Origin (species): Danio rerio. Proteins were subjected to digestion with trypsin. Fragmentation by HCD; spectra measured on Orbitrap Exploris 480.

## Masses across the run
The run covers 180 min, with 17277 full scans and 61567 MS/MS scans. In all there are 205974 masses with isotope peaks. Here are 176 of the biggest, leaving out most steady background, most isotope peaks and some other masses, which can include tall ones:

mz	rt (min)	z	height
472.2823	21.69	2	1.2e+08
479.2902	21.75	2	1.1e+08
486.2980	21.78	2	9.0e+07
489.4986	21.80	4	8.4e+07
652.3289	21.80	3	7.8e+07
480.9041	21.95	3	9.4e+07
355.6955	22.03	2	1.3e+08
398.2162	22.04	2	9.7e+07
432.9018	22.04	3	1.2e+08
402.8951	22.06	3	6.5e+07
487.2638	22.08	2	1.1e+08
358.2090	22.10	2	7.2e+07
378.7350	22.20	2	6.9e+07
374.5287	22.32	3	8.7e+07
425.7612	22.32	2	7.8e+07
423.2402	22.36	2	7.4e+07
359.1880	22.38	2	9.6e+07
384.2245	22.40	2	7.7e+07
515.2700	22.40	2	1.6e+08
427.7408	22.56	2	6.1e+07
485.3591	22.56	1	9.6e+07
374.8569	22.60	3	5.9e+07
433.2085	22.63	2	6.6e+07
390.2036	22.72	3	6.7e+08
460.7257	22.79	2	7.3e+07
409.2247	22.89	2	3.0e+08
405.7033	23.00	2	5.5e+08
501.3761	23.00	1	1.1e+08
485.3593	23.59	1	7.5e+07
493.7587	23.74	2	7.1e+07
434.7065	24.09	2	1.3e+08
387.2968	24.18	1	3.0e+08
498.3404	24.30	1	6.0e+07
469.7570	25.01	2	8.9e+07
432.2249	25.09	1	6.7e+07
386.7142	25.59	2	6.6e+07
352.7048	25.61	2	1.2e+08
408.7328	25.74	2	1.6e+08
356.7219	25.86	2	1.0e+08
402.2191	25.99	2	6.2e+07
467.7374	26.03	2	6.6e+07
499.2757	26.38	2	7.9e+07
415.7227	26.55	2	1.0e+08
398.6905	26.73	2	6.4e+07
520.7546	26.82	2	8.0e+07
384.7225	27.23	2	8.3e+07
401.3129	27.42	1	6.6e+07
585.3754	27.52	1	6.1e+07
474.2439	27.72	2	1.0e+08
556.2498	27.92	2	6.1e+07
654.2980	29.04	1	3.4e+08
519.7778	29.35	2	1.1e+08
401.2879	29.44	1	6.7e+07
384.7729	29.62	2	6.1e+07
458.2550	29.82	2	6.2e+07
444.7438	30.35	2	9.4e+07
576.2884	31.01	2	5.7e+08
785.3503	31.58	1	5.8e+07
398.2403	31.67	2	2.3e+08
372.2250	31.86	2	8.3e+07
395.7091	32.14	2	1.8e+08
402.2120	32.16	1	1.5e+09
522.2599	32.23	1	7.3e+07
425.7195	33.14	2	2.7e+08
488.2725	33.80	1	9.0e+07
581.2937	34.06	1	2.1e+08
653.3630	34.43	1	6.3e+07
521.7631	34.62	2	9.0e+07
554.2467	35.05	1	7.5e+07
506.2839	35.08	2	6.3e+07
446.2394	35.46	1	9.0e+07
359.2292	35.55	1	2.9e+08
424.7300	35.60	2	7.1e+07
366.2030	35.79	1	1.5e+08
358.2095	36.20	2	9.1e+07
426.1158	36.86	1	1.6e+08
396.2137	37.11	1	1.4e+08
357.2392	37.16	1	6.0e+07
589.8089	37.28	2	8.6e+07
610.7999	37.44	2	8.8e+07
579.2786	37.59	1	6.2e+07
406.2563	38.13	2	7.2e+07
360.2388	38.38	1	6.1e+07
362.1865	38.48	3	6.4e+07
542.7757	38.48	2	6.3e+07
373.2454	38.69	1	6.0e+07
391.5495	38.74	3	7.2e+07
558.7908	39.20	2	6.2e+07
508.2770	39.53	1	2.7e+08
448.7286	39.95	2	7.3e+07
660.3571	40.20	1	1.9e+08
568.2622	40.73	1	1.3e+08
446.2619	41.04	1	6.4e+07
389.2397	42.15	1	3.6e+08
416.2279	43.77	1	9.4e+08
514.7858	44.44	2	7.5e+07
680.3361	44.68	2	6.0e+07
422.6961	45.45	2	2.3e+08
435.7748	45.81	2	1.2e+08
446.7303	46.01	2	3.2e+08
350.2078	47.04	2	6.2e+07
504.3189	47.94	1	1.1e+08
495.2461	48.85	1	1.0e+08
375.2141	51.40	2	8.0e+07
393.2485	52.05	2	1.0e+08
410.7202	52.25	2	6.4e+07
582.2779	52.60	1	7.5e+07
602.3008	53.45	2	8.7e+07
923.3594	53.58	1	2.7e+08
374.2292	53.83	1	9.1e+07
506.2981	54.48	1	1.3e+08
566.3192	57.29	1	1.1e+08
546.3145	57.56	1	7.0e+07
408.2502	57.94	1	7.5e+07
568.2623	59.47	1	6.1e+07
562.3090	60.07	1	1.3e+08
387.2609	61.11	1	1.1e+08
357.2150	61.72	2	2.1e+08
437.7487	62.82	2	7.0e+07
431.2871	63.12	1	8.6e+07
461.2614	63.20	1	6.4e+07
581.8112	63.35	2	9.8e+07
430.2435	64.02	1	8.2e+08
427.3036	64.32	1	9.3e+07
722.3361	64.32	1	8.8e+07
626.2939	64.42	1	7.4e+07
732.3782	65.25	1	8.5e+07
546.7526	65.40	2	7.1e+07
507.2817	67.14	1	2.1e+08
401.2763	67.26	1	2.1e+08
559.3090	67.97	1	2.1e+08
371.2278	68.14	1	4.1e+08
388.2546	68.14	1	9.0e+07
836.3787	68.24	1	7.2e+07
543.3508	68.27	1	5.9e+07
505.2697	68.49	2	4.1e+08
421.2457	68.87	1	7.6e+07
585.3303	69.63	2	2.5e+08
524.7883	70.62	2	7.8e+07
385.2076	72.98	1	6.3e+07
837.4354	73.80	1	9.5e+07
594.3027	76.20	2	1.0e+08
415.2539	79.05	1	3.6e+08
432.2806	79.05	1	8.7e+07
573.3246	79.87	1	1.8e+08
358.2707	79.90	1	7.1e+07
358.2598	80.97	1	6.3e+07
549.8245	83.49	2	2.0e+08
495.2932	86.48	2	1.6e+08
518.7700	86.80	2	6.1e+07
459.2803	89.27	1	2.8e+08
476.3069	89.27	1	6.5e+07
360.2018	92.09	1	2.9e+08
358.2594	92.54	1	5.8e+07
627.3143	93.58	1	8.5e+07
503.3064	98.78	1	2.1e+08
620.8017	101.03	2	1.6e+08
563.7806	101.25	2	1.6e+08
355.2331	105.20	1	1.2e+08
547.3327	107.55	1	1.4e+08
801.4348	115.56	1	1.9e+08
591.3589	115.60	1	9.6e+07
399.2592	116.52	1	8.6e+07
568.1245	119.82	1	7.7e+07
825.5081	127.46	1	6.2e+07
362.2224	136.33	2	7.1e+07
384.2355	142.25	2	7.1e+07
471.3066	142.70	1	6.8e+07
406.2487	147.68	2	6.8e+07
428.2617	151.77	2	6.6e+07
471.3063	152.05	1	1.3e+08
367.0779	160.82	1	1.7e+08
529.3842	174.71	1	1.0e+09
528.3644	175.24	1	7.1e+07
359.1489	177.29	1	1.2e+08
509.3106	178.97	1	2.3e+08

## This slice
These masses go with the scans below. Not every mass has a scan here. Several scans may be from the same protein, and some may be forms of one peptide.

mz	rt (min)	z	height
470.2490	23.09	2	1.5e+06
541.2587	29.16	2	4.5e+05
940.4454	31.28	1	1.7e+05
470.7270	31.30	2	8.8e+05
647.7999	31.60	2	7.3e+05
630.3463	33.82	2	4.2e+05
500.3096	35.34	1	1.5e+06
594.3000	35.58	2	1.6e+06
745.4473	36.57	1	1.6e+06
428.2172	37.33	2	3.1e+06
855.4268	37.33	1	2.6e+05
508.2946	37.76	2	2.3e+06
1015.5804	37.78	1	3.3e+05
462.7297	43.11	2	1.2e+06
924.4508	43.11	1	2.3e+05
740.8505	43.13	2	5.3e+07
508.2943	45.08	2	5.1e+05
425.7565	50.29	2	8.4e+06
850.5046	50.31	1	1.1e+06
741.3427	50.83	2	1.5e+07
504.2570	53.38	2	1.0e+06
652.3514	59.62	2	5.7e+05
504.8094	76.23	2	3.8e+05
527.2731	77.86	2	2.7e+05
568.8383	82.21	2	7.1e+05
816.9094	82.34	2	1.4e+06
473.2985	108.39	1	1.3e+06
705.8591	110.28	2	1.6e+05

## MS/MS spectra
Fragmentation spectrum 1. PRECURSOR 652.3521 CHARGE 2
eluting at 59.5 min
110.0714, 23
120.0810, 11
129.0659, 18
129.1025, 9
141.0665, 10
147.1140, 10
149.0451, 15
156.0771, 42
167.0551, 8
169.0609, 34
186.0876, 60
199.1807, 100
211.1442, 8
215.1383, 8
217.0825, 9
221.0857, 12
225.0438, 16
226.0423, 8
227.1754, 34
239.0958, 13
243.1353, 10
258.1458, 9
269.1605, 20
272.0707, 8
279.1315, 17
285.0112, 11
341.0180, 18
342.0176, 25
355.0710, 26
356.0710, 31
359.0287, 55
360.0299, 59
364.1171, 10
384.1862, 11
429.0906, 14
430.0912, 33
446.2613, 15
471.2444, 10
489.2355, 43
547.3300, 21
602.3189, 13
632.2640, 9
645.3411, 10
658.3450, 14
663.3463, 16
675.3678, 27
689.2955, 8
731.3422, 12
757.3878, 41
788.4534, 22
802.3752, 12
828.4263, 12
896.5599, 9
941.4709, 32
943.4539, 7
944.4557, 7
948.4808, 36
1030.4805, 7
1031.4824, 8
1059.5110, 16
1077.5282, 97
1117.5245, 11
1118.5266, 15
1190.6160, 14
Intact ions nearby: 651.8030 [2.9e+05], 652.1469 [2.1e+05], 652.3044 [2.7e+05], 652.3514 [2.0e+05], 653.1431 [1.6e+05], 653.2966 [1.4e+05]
Candidate sequences:
1. IIEC(cam)IQTGIEK 99%
Source protein: Trifunctional enzyme subunit alpha, mitochondrial (hadhaa, A7YT47)
Assigned peaks: 199.1807 -> a2; 1077.5282 -> y9; 757.3878 -> b6; 948.4808 -> y8; 227.1754 -> b2; 675.3678 -> y6; 788.4534 -> y7; 1059.5110 -> y9-H2O; 446.2613 -> y4; 658.3450 -> y6-NH3; 1190.6160 -> y10; 147.1140 -> y1; 258.1458 -> y2-H2O; 129.1025 -> y1-H2O

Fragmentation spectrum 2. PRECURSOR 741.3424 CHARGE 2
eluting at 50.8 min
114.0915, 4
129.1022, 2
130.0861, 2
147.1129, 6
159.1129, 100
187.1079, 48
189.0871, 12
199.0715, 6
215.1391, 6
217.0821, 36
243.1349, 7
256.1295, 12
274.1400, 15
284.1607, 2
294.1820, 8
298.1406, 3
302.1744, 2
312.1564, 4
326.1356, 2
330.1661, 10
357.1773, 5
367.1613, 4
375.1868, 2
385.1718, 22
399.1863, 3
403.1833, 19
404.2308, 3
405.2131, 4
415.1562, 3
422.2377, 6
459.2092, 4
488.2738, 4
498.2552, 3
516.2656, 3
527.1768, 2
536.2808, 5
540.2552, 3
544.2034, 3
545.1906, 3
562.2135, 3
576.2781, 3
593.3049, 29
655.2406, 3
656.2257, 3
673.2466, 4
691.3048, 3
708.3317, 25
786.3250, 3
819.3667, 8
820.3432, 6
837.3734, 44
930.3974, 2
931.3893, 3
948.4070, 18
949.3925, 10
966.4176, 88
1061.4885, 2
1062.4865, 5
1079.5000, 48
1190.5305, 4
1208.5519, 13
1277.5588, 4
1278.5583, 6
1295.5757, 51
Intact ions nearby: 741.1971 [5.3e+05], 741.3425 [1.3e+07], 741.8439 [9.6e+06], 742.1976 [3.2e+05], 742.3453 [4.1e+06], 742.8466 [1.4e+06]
Candidate sequences:
1. SVSEIEEN(deam)GNQFK 99%
Source protein: Fatty acid binding protein 1-B.1 (fabp1b.1, Q4VBT1)
Assigned peaks: 159.1129 -> a2; 966.4176 -> y8; 1295.5757 -> y11; 1079.5000 -> y9; 187.1079 -> b2; 837.3734 -> y7; 217.0821 -> int(SE); 593.3049 -> y5; 708.3317 -> y6; 385.1718 -> b4-H2O; 403.1833 -> b4; 948.4070 -> y8-H2O; 274.1400 -> b3; 1208.5519 -> y10; 256.1295 -> b3-H2O; 189.0871 -> int(SE-CO); 330.1661 -> int(SEI); 949.3925 -> y8-NH3; 294.1820 -> y2; 819.3667 -> y7-H2O; 243.1349 -> int(EI); 820.3432 -> y7-NH3; 422.2377 -> y3; 199.0715 -> int(SE-H2O); 215.1391 -> int(EI-CO); 1278.5583 -> y11-NH3; 147.1129 -> y1; 536.2808 -> y4; 1277.5588 -> y11-H2O; 405.2131 -> y3-NH3; 488.2738 -> a5; 1190.5305 -> y10-H2O; 312.1564 -> int(SEI-H2O); 459.2092 -> int(SEIE); 498.2552 -> b5-H2O; 691.3048 -> y6-NH3; 576.2781 -> y5-NH3; 540.2552 -> y9++; 415.1562 -> int(N(deam)GNQ); 516.2656 -> b5; 404.2308 -> y3-H2O; 130.0861 -> y1-NH3; 129.1022 -> y1-H2O; 375.1868 -> a4; 1061.4885 -> y9-H2O

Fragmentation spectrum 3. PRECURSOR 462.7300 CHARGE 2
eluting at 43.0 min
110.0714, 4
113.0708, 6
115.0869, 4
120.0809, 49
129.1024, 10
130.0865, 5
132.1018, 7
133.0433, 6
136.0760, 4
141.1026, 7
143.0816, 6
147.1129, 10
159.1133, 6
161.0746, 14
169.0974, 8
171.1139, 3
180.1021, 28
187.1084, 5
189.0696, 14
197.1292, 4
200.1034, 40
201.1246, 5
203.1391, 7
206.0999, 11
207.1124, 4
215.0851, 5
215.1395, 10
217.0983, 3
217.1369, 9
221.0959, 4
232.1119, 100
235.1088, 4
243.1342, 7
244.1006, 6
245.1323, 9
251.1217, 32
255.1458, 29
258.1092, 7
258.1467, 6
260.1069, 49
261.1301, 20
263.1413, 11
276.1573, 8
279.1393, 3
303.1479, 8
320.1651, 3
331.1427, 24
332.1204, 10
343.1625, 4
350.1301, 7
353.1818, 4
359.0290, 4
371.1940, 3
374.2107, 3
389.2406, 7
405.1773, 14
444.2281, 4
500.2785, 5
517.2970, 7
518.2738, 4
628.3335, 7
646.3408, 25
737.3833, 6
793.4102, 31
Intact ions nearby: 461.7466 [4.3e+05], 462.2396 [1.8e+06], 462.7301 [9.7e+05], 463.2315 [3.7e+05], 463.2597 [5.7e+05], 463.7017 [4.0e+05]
Candidate sequences:
1. MFEQIEK 99%
Source protein: Trifunctional enzyme subunit alpha, mitochondrial (hadhaa, A7YT47)
Assigned peaks: 120.0809 -> immonium F; 251.1217 -> a2; 793.4102 -> y6; 646.3408 -> y5; 405.1773 -> int(FEQ); 147.1129 -> y1; 129.1024 -> y1-H2O; 276.1573 -> y2; 517.2970 -> y4; 628.3335 -> y5-H2O; 389.2406 -> y3; 258.1467 -> y2-H2O; 130.0865 -> y1-NH3; 353.1818 -> int(EQI-H2O); 371.1940 -> int(EQI)

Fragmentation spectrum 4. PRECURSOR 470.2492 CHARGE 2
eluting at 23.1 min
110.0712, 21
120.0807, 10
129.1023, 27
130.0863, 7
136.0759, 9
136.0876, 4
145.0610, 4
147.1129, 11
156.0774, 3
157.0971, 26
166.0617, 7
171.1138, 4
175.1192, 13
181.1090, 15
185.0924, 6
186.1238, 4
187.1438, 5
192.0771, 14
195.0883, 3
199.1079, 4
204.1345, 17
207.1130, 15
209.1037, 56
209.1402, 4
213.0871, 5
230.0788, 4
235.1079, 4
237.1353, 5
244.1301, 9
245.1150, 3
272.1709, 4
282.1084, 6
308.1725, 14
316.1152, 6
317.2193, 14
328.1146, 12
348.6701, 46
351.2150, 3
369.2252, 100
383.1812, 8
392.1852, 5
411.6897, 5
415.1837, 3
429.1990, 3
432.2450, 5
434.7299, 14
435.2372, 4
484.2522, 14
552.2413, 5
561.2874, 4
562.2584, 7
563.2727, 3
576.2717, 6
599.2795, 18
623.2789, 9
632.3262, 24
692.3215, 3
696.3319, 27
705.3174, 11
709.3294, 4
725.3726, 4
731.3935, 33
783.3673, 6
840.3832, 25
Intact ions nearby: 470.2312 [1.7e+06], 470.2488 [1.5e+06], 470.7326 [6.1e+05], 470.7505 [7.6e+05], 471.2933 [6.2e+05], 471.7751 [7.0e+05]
Candidate sequences:
1. AHVAEDLGK 99%
Source protein: Trifunctional enzyme subunit alpha, mitochondrial (hadhaa, A7YT47)
Assigned peaks: 209.1037 -> b2; 731.3935 -> y7; 129.1023 -> y1-H2O; 632.3262 -> y6; 110.0712 -> immonium H; 204.1345 -> y2; 181.1090 -> a2; 434.7299 -> y8++; 317.2193 -> y3; 308.1725 -> b3; 147.1129 -> y1; 623.2789 -> b6; 130.0863 -> y1-NH3; 316.1152 -> int(AED); 432.2450 -> y4; 186.1238 -> y2-H2O; 561.2874 -> y5; 415.1837 -> int(VAED); 429.1990 -> int(AEDL)

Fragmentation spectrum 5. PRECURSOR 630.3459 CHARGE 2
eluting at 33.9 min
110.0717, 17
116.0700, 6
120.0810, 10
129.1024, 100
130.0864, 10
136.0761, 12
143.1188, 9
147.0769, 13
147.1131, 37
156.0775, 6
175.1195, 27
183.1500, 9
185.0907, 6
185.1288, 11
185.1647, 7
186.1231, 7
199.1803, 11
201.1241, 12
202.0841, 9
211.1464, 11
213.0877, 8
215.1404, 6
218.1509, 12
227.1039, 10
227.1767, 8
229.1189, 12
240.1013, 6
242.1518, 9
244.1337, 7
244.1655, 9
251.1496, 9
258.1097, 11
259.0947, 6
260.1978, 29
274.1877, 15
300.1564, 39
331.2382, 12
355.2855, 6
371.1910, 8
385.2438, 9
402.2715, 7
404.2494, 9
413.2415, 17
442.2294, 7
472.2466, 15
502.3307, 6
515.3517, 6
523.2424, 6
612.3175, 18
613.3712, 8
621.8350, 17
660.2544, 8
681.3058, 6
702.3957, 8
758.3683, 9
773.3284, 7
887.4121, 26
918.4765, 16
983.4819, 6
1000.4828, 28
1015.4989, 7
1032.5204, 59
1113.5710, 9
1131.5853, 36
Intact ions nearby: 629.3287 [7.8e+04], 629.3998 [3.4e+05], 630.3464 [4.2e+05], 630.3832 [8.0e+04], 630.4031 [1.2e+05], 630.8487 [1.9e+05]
Candidate sequences:
1. KVNSEAEEILK 99%
Source protein: Trifunctional enzyme subunit alpha, mitochondrial (hadhaa, A7YT47)
Assigned peaks: 129.1024 -> y1-H2O; 1032.5204 -> y9; 147.1131 -> y1; 1131.5853 -> y10; 260.1978 -> y2; 1000.4828 -> b9; 887.4121 -> b8; 621.8350 -> precursor-NH3++; 918.4765 -> y8; 211.1464 -> b2-NH3; 130.0864 -> y1-NH3; 758.3683 -> b7; 1113.5710 -> b10; 702.3957 -> y6; 1015.4989 -> y9-NH3; 502.3307 -> y4; 983.4819 -> b9-NH3

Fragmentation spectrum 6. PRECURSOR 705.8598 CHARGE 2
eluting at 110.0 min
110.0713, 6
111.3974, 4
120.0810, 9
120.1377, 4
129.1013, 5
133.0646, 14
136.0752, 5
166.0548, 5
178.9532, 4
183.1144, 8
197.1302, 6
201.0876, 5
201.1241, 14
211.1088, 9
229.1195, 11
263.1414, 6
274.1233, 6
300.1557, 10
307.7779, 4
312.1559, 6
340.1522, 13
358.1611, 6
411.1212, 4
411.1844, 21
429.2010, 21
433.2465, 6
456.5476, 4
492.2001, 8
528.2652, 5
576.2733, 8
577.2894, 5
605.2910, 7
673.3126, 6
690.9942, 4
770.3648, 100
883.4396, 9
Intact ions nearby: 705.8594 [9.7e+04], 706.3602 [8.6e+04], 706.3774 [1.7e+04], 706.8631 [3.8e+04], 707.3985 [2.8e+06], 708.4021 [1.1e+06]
Candidate sequences:
1. EVEAVIPPHC(cam)IF 99%
Source protein: Trifunctional enzyme subunit alpha, mitochondrial (hadhaa, A7YT47)
Assigned peaks: 770.3648 -> y6; 429.2010 -> b4; 411.1844 -> b4-H2O; 201.1241 -> a2; 340.1522 -> b3-H2O; 229.1195 -> b2; 300.1557 -> int(VEA); 883.4396 -> y7; 211.1088 -> b2-H2O; 120.0810 -> immonium F; 492.2001 -> int(PPHC(cam)); 605.2910 -> int(PPHC(cam)I); 673.3126 -> y5; 358.1611 -> b3; 110.0713 -> immonium H; 274.1233 -> int(C(cam)I); 201.0876 -> int(EA); 528.2652 -> b5

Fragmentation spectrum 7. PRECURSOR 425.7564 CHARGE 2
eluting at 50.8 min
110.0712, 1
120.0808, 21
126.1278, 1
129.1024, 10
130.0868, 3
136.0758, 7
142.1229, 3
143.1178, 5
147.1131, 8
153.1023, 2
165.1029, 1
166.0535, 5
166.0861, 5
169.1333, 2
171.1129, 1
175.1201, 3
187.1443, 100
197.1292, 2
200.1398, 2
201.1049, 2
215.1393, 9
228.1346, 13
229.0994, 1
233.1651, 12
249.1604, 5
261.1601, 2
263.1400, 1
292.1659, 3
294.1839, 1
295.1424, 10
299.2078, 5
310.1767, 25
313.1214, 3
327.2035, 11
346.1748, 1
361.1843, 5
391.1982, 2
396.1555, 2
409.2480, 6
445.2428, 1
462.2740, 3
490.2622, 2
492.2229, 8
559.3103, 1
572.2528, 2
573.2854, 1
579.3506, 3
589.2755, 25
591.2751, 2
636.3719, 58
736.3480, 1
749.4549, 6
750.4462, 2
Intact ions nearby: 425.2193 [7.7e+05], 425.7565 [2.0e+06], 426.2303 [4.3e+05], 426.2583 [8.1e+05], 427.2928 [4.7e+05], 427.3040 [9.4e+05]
Candidate sequences:
1. TLGGLVYK 99%
Source protein: Fatty acid binding protein 1-B.1 (fabp1b.1, Q4VBT1)
Assigned peaks: 187.1443 -> a2; 636.3719 -> y6; 310.1767 -> y2; 228.1346 -> int(LGG); 327.2035 -> int(GGLV); 129.1024 -> y1-H2O; 215.1393 -> b2; 147.1131 -> y1; 136.0758 -> immonium Y; 749.4549 -> y7; 409.2480 -> y3; 143.1178 -> int(LG-CO); 130.0868 -> y1-NH3; 579.3506 -> y5; 292.1659 -> y2-H2O; 197.1292 -> b2-H2O; 171.1129 -> int(LG); 263.1400 -> int(VY)

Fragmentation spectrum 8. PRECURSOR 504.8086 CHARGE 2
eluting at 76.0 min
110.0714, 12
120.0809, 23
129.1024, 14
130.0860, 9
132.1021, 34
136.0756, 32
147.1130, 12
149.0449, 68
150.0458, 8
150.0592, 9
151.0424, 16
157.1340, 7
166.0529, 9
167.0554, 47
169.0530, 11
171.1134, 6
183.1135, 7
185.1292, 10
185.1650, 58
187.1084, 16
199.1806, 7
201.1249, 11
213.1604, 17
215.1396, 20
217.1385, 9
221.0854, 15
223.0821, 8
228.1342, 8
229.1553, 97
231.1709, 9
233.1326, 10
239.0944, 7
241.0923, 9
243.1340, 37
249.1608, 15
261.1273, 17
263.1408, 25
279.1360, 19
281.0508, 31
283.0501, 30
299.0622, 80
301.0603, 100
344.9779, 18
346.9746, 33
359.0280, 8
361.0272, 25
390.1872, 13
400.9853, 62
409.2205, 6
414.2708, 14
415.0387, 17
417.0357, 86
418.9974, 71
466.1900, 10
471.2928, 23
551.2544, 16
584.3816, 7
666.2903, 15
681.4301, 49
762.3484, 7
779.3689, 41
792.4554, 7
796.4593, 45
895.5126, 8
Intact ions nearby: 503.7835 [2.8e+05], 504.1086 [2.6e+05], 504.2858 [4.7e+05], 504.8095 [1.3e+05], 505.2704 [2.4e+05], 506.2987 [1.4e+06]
Candidate sequences:
1. LVDPLGPGLK 98%
Source protein: Trifunctional enzyme subunit alpha, mitochondrial (hadhaa, A7YT47)
Assigned peaks: 185.1650 -> a2; 681.4301 -> y7; 796.4593 -> y8; 471.2928 -> y5; 213.1604 -> b2; 414.2708 -> y4; 129.1024 -> y1-H2O; 147.1130 -> y1; 130.0860 -> y1-NH3; 584.3816 -> y6

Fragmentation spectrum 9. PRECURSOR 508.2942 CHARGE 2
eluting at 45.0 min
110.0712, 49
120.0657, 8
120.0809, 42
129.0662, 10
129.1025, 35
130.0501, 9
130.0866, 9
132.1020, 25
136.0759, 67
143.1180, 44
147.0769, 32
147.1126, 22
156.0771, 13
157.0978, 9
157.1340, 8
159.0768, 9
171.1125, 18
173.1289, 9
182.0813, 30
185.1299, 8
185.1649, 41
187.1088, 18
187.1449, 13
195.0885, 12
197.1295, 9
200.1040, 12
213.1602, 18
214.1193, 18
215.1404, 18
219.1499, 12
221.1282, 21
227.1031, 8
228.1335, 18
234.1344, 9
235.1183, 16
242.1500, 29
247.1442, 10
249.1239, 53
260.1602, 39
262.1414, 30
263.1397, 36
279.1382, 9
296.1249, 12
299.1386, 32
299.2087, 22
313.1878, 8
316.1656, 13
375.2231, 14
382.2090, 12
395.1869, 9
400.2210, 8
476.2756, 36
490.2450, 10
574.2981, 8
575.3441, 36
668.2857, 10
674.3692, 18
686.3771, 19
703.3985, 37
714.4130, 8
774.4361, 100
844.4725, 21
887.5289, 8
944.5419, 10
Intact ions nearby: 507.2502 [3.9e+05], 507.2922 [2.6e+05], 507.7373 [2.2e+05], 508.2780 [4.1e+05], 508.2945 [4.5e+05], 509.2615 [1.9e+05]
Candidate sequences:
1. AGIAQVTIDK 99%
Source protein: Trifunctional enzyme subunit alpha, mitochondrial (hadhaa, A7YT47)
Assigned peaks: 774.4361 -> y7; 703.3985 -> y6; 575.3441 -> y5; 476.2756 -> y4; 129.1025 -> y1-H2O; 262.1414 -> y2; 242.1500 -> b3; 147.1126 -> y1; 686.3771 -> y6-NH3; 375.2231 -> y3; 129.0662 -> b2; 944.5419 -> y9; 130.0866 -> y1-NH3; 400.2210 -> int(AQVT); 887.5289 -> y8; 313.1878 -> b4

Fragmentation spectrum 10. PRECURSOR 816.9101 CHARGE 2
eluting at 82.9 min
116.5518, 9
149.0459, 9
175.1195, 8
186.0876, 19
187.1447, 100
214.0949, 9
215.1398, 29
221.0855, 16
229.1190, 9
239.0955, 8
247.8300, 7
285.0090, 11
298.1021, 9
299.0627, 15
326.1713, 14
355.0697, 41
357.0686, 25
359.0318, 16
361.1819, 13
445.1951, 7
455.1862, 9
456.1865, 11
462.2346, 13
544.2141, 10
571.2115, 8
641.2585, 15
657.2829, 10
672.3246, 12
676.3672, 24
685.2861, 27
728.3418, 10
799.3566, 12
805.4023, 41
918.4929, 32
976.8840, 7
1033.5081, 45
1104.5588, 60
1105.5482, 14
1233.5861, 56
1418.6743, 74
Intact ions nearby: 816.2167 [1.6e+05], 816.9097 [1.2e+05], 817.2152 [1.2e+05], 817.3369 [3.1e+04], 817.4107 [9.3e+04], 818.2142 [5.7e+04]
Candidate sequences:
1. TIGQEADIETLTGER 99%
Source protein: Fatty acid binding protein 1-B.1 (fabp1b.1, Q4VBT1)
Assigned peaks: 187.1447 -> a2; 1418.6743 -> y13; 1104.5588 -> y10; 1233.5861 -> y11; 1033.5081 -> y9; 805.4023 -> y7; 918.4929 -> y8; 215.1398 -> b2; 676.3672 -> y6; 186.0876 -> int(GQ); 361.1819 -> y3; 462.2346 -> y4; 672.3246 -> y12-H2O++; 229.1190 -> int(DI); 175.1195 -> y1

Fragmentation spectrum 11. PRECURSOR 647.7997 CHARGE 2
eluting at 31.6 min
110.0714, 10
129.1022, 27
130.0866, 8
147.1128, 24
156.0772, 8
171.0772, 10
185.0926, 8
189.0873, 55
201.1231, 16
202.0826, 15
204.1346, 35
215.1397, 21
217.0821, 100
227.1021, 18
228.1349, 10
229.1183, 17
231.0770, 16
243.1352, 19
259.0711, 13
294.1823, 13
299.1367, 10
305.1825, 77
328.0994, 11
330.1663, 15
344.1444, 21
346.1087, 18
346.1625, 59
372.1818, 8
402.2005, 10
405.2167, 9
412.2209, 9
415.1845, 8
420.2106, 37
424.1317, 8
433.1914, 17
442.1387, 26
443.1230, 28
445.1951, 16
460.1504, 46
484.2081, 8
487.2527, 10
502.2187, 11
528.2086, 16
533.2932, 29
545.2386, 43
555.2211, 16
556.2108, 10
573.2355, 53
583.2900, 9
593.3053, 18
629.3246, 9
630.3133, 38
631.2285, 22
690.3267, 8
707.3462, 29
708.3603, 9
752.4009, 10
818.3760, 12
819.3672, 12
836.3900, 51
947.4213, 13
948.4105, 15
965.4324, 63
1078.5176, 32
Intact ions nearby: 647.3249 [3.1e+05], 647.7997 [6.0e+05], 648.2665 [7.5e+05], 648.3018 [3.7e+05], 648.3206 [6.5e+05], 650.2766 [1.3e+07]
Against scan 2, the neutral mass is about 187.09 Da lighter. Shared peaks include scan 2's y1, y2 and y5.
Candidate sequences:
1. SEIEENGNQFK 99%
Source protein: Fatty acid binding protein 1-B.1 (fabp1b.1, Q4VBT1)
Assigned peaks: 217.0821 -> b2; 965.4324 -> y8; 189.0873 -> a2; 836.3900 -> y7; 1078.5176 -> y9; 707.3462 -> y6; 129.1022 -> y1-H2O; 147.1128 -> y1; 593.3053 -> y5; 330.1663 -> b3; 948.4105 -> y8-NH3; 294.1823 -> y2; 947.4213 -> y8-H2O; 818.3760 -> y7-H2O; 819.3672 -> y7-NH3; 405.2167 -> y3-NH3; 130.0866 -> y1-NH3; 690.3267 -> y6-NH3

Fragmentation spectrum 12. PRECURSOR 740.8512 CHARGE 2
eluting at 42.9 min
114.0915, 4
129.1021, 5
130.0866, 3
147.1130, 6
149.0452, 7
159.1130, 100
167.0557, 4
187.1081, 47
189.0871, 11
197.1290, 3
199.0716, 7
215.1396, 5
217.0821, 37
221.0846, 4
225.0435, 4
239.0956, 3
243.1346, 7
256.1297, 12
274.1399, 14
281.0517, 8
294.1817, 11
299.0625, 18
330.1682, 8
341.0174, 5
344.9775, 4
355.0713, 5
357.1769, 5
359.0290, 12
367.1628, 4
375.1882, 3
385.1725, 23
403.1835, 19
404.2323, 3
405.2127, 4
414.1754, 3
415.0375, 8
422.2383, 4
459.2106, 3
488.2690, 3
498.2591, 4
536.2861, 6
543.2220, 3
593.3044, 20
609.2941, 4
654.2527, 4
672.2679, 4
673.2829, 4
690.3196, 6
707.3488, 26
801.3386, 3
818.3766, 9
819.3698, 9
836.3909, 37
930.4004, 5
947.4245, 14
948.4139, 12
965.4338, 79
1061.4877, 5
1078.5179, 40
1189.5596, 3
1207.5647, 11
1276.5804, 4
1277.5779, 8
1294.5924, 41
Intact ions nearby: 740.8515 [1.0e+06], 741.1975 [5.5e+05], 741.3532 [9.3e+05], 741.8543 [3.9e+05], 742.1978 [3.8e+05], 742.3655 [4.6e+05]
Relative to scan 2, the neutral mass is about 0.98 Da lighter. Recurring here: scan 2's b2, b3, b4, y1, y2, y3, y4 and y5. Shifted by that mass: scan 2's y6 to 707.3488, y7 to 836.3909, y8 to 965.4338, y9 to 1078.5179, y10 to 1207.5647.
Candidate sequences:
1. SVSEIEENGNQFK 99%
Source protein: Fatty acid binding protein 1-B.1 (fabp1b.1, Q4VBT1)
Assigned peaks: 159.1130 -> a2; 965.4338 -> y8; 187.1081 -> b2; 1294.5924 -> y11; 1078.5179 -> y9; 217.0821 -> int(SE); 836.3909 -> y7; 707.3488 -> y6; 385.1725 -> b4-H2O; 593.3044 -> y5; 403.1835 -> b4; 274.1399 -> b3; 947.4245 -> y8-H2O; 948.4139 -> y8-NH3; 256.1297 -> b3-H2O; 1207.5647 -> y10; 189.0871 -> int(SE-CO); 294.1817 -> y2; 819.3698 -> y7-NH3; 818.3766 -> y7-H2O; 330.1682 -> int(SEI); 1277.5779 -> y11-NH3; 243.1346 -> int(EI); 199.0716 -> int(SE-H2O); 147.1130 -> y1; 536.2861 -> y4; 690.3196 -> y6-NH3; 1061.4877 -> y9-NH3; 215.1396 -> int(EI-CO); 129.1021 -> y1-H2O; 405.2127 -> y3-NH3; 422.2383 -> y3; 1276.5804 -> y11-H2O; 498.2591 -> b5-H2O; 404.2323 -> y3-H2O; 1189.5596 -> y10-H2O; 414.1754 -> int(NGNQ); 130.0866 -> y1-NH3; 459.2106 -> int(SEIE); 375.1882 -> a4

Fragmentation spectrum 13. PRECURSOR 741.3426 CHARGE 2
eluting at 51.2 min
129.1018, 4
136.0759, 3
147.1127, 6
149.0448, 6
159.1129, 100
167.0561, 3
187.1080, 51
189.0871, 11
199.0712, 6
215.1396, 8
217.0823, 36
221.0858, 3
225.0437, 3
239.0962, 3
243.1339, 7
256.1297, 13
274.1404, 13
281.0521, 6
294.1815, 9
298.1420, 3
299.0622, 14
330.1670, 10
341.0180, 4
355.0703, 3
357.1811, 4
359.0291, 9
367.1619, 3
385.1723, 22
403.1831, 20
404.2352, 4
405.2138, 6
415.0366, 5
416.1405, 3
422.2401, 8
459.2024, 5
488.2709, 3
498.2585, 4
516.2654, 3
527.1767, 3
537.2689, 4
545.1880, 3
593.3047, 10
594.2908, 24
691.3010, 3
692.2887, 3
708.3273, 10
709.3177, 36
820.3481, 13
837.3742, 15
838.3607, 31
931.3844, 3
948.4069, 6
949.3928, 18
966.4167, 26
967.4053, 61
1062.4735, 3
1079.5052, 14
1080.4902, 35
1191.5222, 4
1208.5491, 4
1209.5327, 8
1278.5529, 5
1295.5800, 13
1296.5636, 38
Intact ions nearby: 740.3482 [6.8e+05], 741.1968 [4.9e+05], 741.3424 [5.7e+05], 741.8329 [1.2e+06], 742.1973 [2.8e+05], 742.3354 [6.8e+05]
Same precursor as scan 2 and at about the same time. A modification may sit on another residue here, which would move the fragments between the two sites. Recurring here: scan 2's y2, y3, y6, y7, y8, y9, y10 and y11.
Candidate sequences:
1. SVSEIEENGN(deam)QFK 95%
Source protein: Fatty acid binding protein 1-B.1 (fabp1b.1, Q4VBT1)
Assigned peaks: 159.1129 -> a2; 187.1080 -> b2; 217.0823 -> int(SE); 966.4167 -> y8; 594.2908 -> y5; 385.1723 -> b4-H2O; 403.1831 -> b4; 949.3928 -> y8-NH3; 837.3742 -> y7; 1079.5052 -> y9; 274.1404 -> b3; 1295.5800 -> y11; 256.1297 -> b3-H2O; 820.3481 -> y7-NH3; 189.0871 -> int(SE-CO); 330.1670 -> int(SEI); 708.3273 -> y6; 294.1815 -> y2; 422.2401 -> y3; 215.1396 -> int(EI-CO); 243.1339 -> int(EI); 405.2138 -> y3-NH3; 199.0712 -> int(SE-H2O); 147.1127 -> y1; 948.4069 -> y8-H2O; 1278.5529 -> y11-NH3; 1208.5491 -> y10; 498.2585 -> b5-H2O; 537.2689 -> y4; 129.1018 -> y1-H2O; 1191.5222 -> y10-NH3; 488.2709 -> a5; 416.1405 -> int(ENGN(deam)); 516.2654 -> b5; 691.3010 -> y6-NH3; 1062.4735 -> y9-NH3

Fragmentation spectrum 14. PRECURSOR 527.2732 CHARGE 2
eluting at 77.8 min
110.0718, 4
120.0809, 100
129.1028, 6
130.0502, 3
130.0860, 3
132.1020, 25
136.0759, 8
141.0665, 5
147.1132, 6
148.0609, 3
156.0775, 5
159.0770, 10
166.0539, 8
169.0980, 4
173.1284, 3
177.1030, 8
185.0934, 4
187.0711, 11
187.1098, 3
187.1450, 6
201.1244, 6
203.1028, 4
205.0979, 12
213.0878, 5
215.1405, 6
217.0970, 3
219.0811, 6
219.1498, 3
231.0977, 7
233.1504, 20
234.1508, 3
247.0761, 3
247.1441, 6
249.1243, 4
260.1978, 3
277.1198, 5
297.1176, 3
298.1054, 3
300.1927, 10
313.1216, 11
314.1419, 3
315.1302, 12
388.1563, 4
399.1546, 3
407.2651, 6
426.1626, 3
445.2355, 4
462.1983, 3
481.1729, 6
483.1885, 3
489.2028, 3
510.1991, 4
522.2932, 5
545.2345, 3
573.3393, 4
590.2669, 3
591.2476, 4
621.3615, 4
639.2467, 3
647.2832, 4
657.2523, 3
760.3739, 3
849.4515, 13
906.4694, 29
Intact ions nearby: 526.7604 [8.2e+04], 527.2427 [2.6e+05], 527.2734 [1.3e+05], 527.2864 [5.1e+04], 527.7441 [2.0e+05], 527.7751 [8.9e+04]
Candidate sequences:
1. FGGGNVDFLK 99%
Source protein: Trifunctional enzyme subunit alpha, mitochondrial (hadhaa, A7YT47)
Assigned peaks: 120.0809 -> immonium F; 906.4694 -> y9; 849.4515 -> y8; 205.0979 -> b2; 177.1030 -> a2; 129.1028 -> y1-H2O; 147.1132 -> y1; 407.2651 -> y3; 522.2932 -> y4; 647.2832 -> b7; 621.3615 -> y5; 260.1978 -> y2; 130.0860 -> y1-NH3

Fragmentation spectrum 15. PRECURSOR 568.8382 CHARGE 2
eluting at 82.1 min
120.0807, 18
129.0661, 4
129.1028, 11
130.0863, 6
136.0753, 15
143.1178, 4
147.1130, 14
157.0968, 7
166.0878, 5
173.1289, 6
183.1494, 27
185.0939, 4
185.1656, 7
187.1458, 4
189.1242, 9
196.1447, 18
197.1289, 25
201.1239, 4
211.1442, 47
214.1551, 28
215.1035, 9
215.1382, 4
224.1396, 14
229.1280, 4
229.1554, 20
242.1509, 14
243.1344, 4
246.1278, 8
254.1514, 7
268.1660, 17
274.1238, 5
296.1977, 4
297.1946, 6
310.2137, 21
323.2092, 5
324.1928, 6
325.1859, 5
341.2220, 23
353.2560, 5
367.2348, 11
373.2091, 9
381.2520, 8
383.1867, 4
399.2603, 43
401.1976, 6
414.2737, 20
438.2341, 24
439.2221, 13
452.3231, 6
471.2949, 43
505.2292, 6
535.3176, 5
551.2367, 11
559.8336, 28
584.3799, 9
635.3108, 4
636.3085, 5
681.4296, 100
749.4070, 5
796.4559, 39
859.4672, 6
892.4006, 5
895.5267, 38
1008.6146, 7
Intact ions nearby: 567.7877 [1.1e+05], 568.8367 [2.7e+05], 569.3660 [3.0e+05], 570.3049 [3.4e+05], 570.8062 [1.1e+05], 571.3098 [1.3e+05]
Against scan 8, this peptide measures about 128.06 Da heavier. The peaks in common include scan 8's y1, y4, y5, y6, y7 and y8. Shifted by that mass: scan 8's b2 to 341.2220 (b3 here).
Candidate sequences:
1. QLVDPLGPGLK 99%
Source protein: Trifunctional enzyme subunit alpha, mitochondrial (hadhaa, A7YT47)
Assigned peaks: 681.4296 -> y7; 211.1442 -> int(PL); 471.2949 -> y5; 796.4559 -> y8; 895.5267 -> y9; 214.1551 -> a2; 559.8336 -> precursor-H2O++; 183.1494 -> int(PL-CO); 438.2341 -> b4-H2O; 341.2220 -> b3; 414.2737 -> y4; 268.1660 -> int(PLG); 224.1396 -> b2-H2O; 242.1509 -> b2; 147.1130 -> y1; 439.2221 -> b4-NH3; 129.1028 -> y1-H2O; 215.1035 -> int(VD); 584.3799 -> y6; 1008.6146 -> y10; 859.4672 -> b9-H2O; 324.1928 -> b3-NH3; 130.0863 -> y1-NH3; 323.2092 -> b3-H2O; 325.1859 -> int(LGPG)

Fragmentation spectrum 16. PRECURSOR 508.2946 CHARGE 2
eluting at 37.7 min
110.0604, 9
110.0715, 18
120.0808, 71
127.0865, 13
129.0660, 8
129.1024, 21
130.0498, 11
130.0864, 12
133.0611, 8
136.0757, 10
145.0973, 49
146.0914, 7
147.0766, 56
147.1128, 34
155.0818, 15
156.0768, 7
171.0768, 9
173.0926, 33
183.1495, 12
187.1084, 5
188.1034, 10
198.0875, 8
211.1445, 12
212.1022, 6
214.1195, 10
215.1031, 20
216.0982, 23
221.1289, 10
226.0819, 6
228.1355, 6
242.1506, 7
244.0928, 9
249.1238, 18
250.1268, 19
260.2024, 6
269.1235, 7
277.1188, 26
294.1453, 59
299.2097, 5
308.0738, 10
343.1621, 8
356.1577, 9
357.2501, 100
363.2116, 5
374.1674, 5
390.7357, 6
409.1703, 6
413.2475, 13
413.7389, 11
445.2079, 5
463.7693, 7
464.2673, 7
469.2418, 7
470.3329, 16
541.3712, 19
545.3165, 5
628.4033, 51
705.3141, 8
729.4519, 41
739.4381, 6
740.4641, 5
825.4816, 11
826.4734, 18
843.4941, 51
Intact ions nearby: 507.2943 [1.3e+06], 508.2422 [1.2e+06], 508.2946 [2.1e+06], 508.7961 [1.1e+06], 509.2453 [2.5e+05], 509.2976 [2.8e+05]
Candidate sequences:
1. ATNTSALPIK 99%
Source protein: Trifunctional enzyme subunit alpha, mitochondrial (hadhaa, A7YT47)
Assigned peaks: 357.2501 -> y3; 843.4941 -> y8; 628.4033 -> y6; 145.0973 -> a2; 729.4519 -> y7; 147.1128 -> y1; 173.0926 -> b2; 216.0982 -> int(TN); 129.1024 -> y1-H2O; 541.3712 -> y5; 826.4734 -> y8-NH3; 470.3329 -> y4; 155.0818 -> b2-H2O; 413.2475 -> y8-H2O++; 130.0864 -> y1-NH3; 211.1445 -> int(LP); 183.1495 -> int(LP-CO); 825.4816 -> y8-H2O; 413.7389 -> y8-NH3++; 188.1034 -> int(TN-CO); 198.0875 -> int(TN-H2O); 269.1235 -> b3-H2O; 464.2673 -> y9-H2O++ isotope; 463.7693 -> y9-H2O++; 374.1674 -> int(NTSA)

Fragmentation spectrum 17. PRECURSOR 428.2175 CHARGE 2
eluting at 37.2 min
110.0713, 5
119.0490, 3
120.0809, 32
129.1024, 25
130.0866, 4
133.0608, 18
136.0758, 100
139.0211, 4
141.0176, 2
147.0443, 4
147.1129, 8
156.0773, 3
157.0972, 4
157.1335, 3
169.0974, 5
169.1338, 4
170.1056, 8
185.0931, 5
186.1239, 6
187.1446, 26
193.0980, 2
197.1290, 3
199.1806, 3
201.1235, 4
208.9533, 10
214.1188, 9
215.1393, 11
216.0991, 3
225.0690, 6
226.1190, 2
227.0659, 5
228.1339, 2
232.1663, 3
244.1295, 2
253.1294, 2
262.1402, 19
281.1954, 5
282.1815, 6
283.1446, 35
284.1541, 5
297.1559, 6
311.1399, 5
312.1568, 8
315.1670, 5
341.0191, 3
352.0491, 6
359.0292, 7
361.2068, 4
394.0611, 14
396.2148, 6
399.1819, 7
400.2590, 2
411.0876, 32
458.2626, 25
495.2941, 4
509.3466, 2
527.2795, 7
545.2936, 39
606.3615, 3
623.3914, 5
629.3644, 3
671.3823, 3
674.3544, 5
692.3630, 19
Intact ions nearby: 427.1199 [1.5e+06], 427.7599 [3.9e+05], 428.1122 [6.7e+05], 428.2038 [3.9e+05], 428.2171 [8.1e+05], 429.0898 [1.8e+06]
Candidate sequences:
1. YFSPVDK 99%
Source protein: Trifunctional enzyme subunit alpha, mitochondrial (hadhaa, A7YT47)
Assigned peaks: 136.0758 -> immonium Y; 545.2936 -> y5; 283.1446 -> a2; 120.0809 -> immonium F; 129.1024 -> y1-H2O; 458.2626 -> y4; 262.1402 -> y2; 692.3630 -> y6; 312.1568 -> int(PVD); 147.1129 -> y1; 527.2795 -> y5-H2O; 311.1399 -> b2; 185.0931 -> int(SP); 674.3544 -> y6-H2O; 130.0866 -> y1-NH3; 157.0972 -> int(SP-CO); 169.1338 -> int(PV-CO); 361.2068 -> y3; 197.1290 -> int(PV); 244.1295 -> y2-H2O

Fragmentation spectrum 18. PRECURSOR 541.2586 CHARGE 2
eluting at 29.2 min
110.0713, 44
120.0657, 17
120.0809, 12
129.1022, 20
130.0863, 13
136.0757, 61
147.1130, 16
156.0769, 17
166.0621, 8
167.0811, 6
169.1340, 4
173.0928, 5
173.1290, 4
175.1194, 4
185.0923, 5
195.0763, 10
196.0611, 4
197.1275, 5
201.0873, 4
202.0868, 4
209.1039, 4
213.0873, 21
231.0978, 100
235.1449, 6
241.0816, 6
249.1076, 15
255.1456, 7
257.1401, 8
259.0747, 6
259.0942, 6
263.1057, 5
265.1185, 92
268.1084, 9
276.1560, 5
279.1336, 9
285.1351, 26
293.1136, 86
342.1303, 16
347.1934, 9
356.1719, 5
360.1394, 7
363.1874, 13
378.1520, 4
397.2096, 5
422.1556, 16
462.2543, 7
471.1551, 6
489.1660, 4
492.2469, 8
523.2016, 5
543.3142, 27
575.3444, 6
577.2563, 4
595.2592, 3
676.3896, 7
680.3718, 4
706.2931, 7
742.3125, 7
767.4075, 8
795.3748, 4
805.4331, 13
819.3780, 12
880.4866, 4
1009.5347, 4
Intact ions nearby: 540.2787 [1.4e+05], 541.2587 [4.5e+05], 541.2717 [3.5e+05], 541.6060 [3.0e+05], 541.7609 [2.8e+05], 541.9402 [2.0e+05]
Candidate sequences:
1. EM(ox)ETLVSEK 90%
Source protein: Dihydropyrimidinase (dpys, B1H1J6)
Assigned peaks: 213.0873 -> b2-CH4SO; 129.1022 -> y1-H2O; 147.1130 -> y1; 342.1303 -> b3-CH4SO; 363.1874 -> y3; 130.0863 -> y1-NH3; 805.4331 -> y7; 462.2543 -> y4; 676.3896 -> y6; 259.0747 -> b2-H2O; 575.3444 -> y5; 276.1560 -> y2; 489.1660 -> b4-H2O

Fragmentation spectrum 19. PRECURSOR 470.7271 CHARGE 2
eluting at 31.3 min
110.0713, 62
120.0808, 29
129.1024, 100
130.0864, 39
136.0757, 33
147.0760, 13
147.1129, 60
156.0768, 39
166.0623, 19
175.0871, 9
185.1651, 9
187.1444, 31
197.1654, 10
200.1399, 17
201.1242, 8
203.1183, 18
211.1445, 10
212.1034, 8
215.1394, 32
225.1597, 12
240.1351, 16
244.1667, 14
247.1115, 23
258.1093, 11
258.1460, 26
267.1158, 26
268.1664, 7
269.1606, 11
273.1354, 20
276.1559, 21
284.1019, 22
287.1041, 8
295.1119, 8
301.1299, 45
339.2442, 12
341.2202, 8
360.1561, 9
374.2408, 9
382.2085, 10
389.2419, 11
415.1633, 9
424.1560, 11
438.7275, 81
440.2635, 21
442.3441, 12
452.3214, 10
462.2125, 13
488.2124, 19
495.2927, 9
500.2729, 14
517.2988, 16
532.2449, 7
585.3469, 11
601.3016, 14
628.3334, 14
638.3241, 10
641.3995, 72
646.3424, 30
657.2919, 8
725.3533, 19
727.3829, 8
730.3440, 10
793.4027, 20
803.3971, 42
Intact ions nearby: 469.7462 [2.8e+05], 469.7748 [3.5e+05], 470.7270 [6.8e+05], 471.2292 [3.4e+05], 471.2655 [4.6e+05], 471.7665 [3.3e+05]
Relative to scan 3, the neutral mass is about 15.99 Da heavier. Recurring here: that scan's y1, y2, y3, y4 and y5.
Candidate sequences:
1. M(ox)FEQIEK 99%
Source protein: Trifunctional enzyme subunit alpha, mitochondrial (hadhaa, A7YT47)
Assigned peaks: 129.1024 -> y1-H2O; 438.7275 -> precursor-CH4SO++; 147.1129 -> y1; 130.0864 -> y1-NH3; 646.3424 -> y5; 120.0808 -> immonium F; 258.1460 -> y2-H2O; 267.1158 -> a2; 276.1559 -> y2; 488.2124 -> b4-CH4SO; 517.2988 -> y4; 601.3016 -> b5-CH4SO; 500.2729 -> y4-NH3; 628.3334 -> y5-H2O; 462.2125 -> precursor-NH3++; 389.2419 -> y3; 424.1560 -> b3; 730.3440 -> b6-CH4SO; 360.1561 -> b3-CH4SO; 295.1119 -> b2

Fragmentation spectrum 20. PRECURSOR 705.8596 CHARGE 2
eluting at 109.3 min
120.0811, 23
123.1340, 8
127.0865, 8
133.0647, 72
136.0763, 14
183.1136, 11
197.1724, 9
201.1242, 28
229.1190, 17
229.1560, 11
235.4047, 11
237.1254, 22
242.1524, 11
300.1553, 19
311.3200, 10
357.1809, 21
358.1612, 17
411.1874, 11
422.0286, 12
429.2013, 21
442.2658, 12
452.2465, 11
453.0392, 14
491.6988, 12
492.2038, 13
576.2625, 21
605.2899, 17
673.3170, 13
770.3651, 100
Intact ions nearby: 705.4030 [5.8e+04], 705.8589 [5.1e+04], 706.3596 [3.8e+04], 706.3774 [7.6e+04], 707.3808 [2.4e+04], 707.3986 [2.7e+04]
Same precursor as scan 6. Recurring here: scan 6's b2, b3, b4, y5 and y6.
Candidate sequences:
1. EVEAVIPPHC(cam)IF 99%
Source protein: Trifunctional enzyme subunit alpha, mitochondrial (hadhaa, A7YT47)
Assigned peaks: 770.3651 -> y6; 201.1242 -> a2; 120.0811 -> immonium F; 576.2625 -> y4; 429.2013 -> b4; 300.1553 -> int(VEA); 229.1190 -> b2; 358.1612 -> b3; 605.2899 -> int(PPHC(cam)I); 673.3170 -> y5; 492.2038 -> int(PPHC(cam)); 411.1874 -> b4-H2O

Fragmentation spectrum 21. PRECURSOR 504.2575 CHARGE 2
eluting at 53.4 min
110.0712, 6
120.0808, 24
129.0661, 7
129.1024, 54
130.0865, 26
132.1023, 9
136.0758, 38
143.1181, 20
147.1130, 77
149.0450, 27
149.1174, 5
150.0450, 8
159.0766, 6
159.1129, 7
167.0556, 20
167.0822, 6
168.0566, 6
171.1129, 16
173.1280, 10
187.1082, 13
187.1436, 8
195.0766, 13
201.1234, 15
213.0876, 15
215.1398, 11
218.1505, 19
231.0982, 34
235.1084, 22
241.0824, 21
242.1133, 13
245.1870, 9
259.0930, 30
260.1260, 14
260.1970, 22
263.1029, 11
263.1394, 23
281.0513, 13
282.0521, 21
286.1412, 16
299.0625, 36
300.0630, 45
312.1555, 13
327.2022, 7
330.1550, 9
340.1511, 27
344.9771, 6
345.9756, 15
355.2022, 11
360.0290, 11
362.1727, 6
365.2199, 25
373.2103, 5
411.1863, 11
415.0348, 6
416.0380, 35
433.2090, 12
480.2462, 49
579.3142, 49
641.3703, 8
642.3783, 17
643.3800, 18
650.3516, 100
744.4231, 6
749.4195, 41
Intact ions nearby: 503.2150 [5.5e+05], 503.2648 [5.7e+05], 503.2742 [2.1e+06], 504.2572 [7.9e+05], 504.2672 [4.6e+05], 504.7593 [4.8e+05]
Candidate sequences:
1. EEVAVDFAK 99%
Source protein: Trifunctional enzyme subunit alpha, mitochondrial (hadhaa, A7YT47)
Assigned peaks: 650.3516 -> y6; 147.1130 -> y1; 129.1024 -> y1-H2O; 579.3142 -> y5; 480.2462 -> y4; 749.4195 -> y7; 231.0982 -> a2; 259.0930 -> b2; 340.1511 -> b3-H2O; 130.0865 -> y1-NH3; 365.2199 -> y3; 120.0808 -> immonium F; 235.1084 -> int(DF-CO); 241.0824 -> b2-H2O; 143.1181 -> int(VA-CO); 218.1505 -> y2; 286.1412 -> int(AVD); 171.1129 -> int(VA); 201.1234 -> y2-NH3; 433.2090 -> int(AVDF); 411.1863 -> b4-H2O; 263.1029 -> int(DF); 362.1727 -> int(VDF)

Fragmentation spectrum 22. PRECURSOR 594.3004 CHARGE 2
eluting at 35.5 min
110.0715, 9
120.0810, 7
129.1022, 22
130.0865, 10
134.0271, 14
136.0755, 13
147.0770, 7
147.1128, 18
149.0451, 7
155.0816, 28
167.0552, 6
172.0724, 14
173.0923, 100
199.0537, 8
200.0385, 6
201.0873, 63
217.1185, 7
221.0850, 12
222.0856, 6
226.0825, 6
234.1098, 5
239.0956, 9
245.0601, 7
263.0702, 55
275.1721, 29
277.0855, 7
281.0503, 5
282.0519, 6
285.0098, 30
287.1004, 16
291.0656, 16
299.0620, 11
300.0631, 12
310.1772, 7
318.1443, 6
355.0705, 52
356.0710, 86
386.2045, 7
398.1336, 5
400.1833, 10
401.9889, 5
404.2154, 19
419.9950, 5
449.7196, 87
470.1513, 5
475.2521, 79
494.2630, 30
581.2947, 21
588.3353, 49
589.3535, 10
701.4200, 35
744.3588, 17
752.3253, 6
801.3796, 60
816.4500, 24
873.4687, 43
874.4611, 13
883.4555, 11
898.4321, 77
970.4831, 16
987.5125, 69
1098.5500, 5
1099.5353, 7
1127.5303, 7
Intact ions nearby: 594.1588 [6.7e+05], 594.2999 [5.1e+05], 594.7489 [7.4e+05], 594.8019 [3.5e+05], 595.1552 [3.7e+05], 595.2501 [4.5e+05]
Candidate sequences:
1. AENGDLIAEGAK 99%
Source protein: Dihydropyrimidinase (dpys, B1H1J6)
Assigned peaks: 173.0923 -> a2; 475.2521 -> y5; 987.5125 -> y10; 201.0873 -> b2; 588.3353 -> y6; 873.4687 -> y9; 701.4200 -> y7; 494.2630 -> y10++; 275.1721 -> y3; 816.4500 -> y8; 129.1022 -> y1-H2O; 404.2154 -> y4; 147.1128 -> y1; 970.4831 -> y10-NH3; 287.1004 -> int(NGD); 172.0724 -> int(NG); 400.1833 -> int(NGDL); 130.0865 -> y1-NH3; 1099.5353 -> y11-NH3; 386.2045 -> y4-H2O; 470.1513 -> b5-NH3; 1098.5500 -> y11-H2O

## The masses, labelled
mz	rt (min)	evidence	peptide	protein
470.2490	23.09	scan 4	AHVAEDLGK	hadhaa
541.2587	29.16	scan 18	EM(ox)ETLVSEK	dpys
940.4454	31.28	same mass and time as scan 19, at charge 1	M(ox)FEQIEK	hadhaa
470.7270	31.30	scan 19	M(ox)FEQIEK	hadhaa
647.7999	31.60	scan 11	SEIEENGNQFK	fabp1b.1
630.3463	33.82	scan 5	KVNSEAEEILK	hadhaa
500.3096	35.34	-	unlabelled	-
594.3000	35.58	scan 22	AENGDLIAEGAK	dpys
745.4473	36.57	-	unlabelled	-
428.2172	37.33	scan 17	YFSPVDK	hadhaa
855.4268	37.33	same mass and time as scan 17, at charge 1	YFSPVDK	hadhaa
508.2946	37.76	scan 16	ATNTSALPIK	hadhaa
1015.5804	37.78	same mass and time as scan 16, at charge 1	ATNTSALPIK	hadhaa
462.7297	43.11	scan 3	MFEQIEK	hadhaa
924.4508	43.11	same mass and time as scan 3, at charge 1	MFEQIEK	hadhaa
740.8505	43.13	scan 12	SVSEIEENGNQFK	fabp1b.1
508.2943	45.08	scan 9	AGIAQVTIDK	hadhaa
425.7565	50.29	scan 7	TLGGLVYK	fabp1b.1
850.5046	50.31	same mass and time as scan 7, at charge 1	TLGGLVYK	fabp1b.1
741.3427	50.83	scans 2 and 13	SVSEIEEN(deam)GNQFK	fabp1b.1
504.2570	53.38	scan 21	EEVAVDFAK	hadhaa
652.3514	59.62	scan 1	IIEC(cam)IQTGIEK	hadhaa
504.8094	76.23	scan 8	LVDPLGPGLK	hadhaa
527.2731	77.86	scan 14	FGGGNVDFLK	hadhaa
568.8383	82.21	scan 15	QLVDPLGPGLK	hadhaa
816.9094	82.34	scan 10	TIGQEADIETLTGER	fabp1b.1
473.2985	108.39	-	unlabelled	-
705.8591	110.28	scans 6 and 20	EVEAVIPPHC(cam)IF	hadhaa

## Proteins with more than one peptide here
- Scans 1, 3, 4, 5, 6, 8, 9, 14, 15, 16, 17, 19, 20 and 21: 12 peptides of Trifunctional enzyme subunit alpha, mitochondrial (hadhaa, A7YT47). These scans cover residues 124-130, 218-228, 239-247, 302-312, 372-381, 459-480, 497-503, 595-603, 609-618 and 645-655 of its 761 residues.
- Scans 2, 7, 10, 11, 12 and 13: 4 peptides of Fatty acid binding protein 1-B.1 (fabp1b.1, Q4VBT1). These scans cover residues 37-49, 64-78 and 114-121 of its 128 residues.
- Scans 18 and 22: 2 peptides of Dihydropyrimidinase (dpys, B1H1J6). These scans cover residues 141-149 and 189-200 of its 500 residues.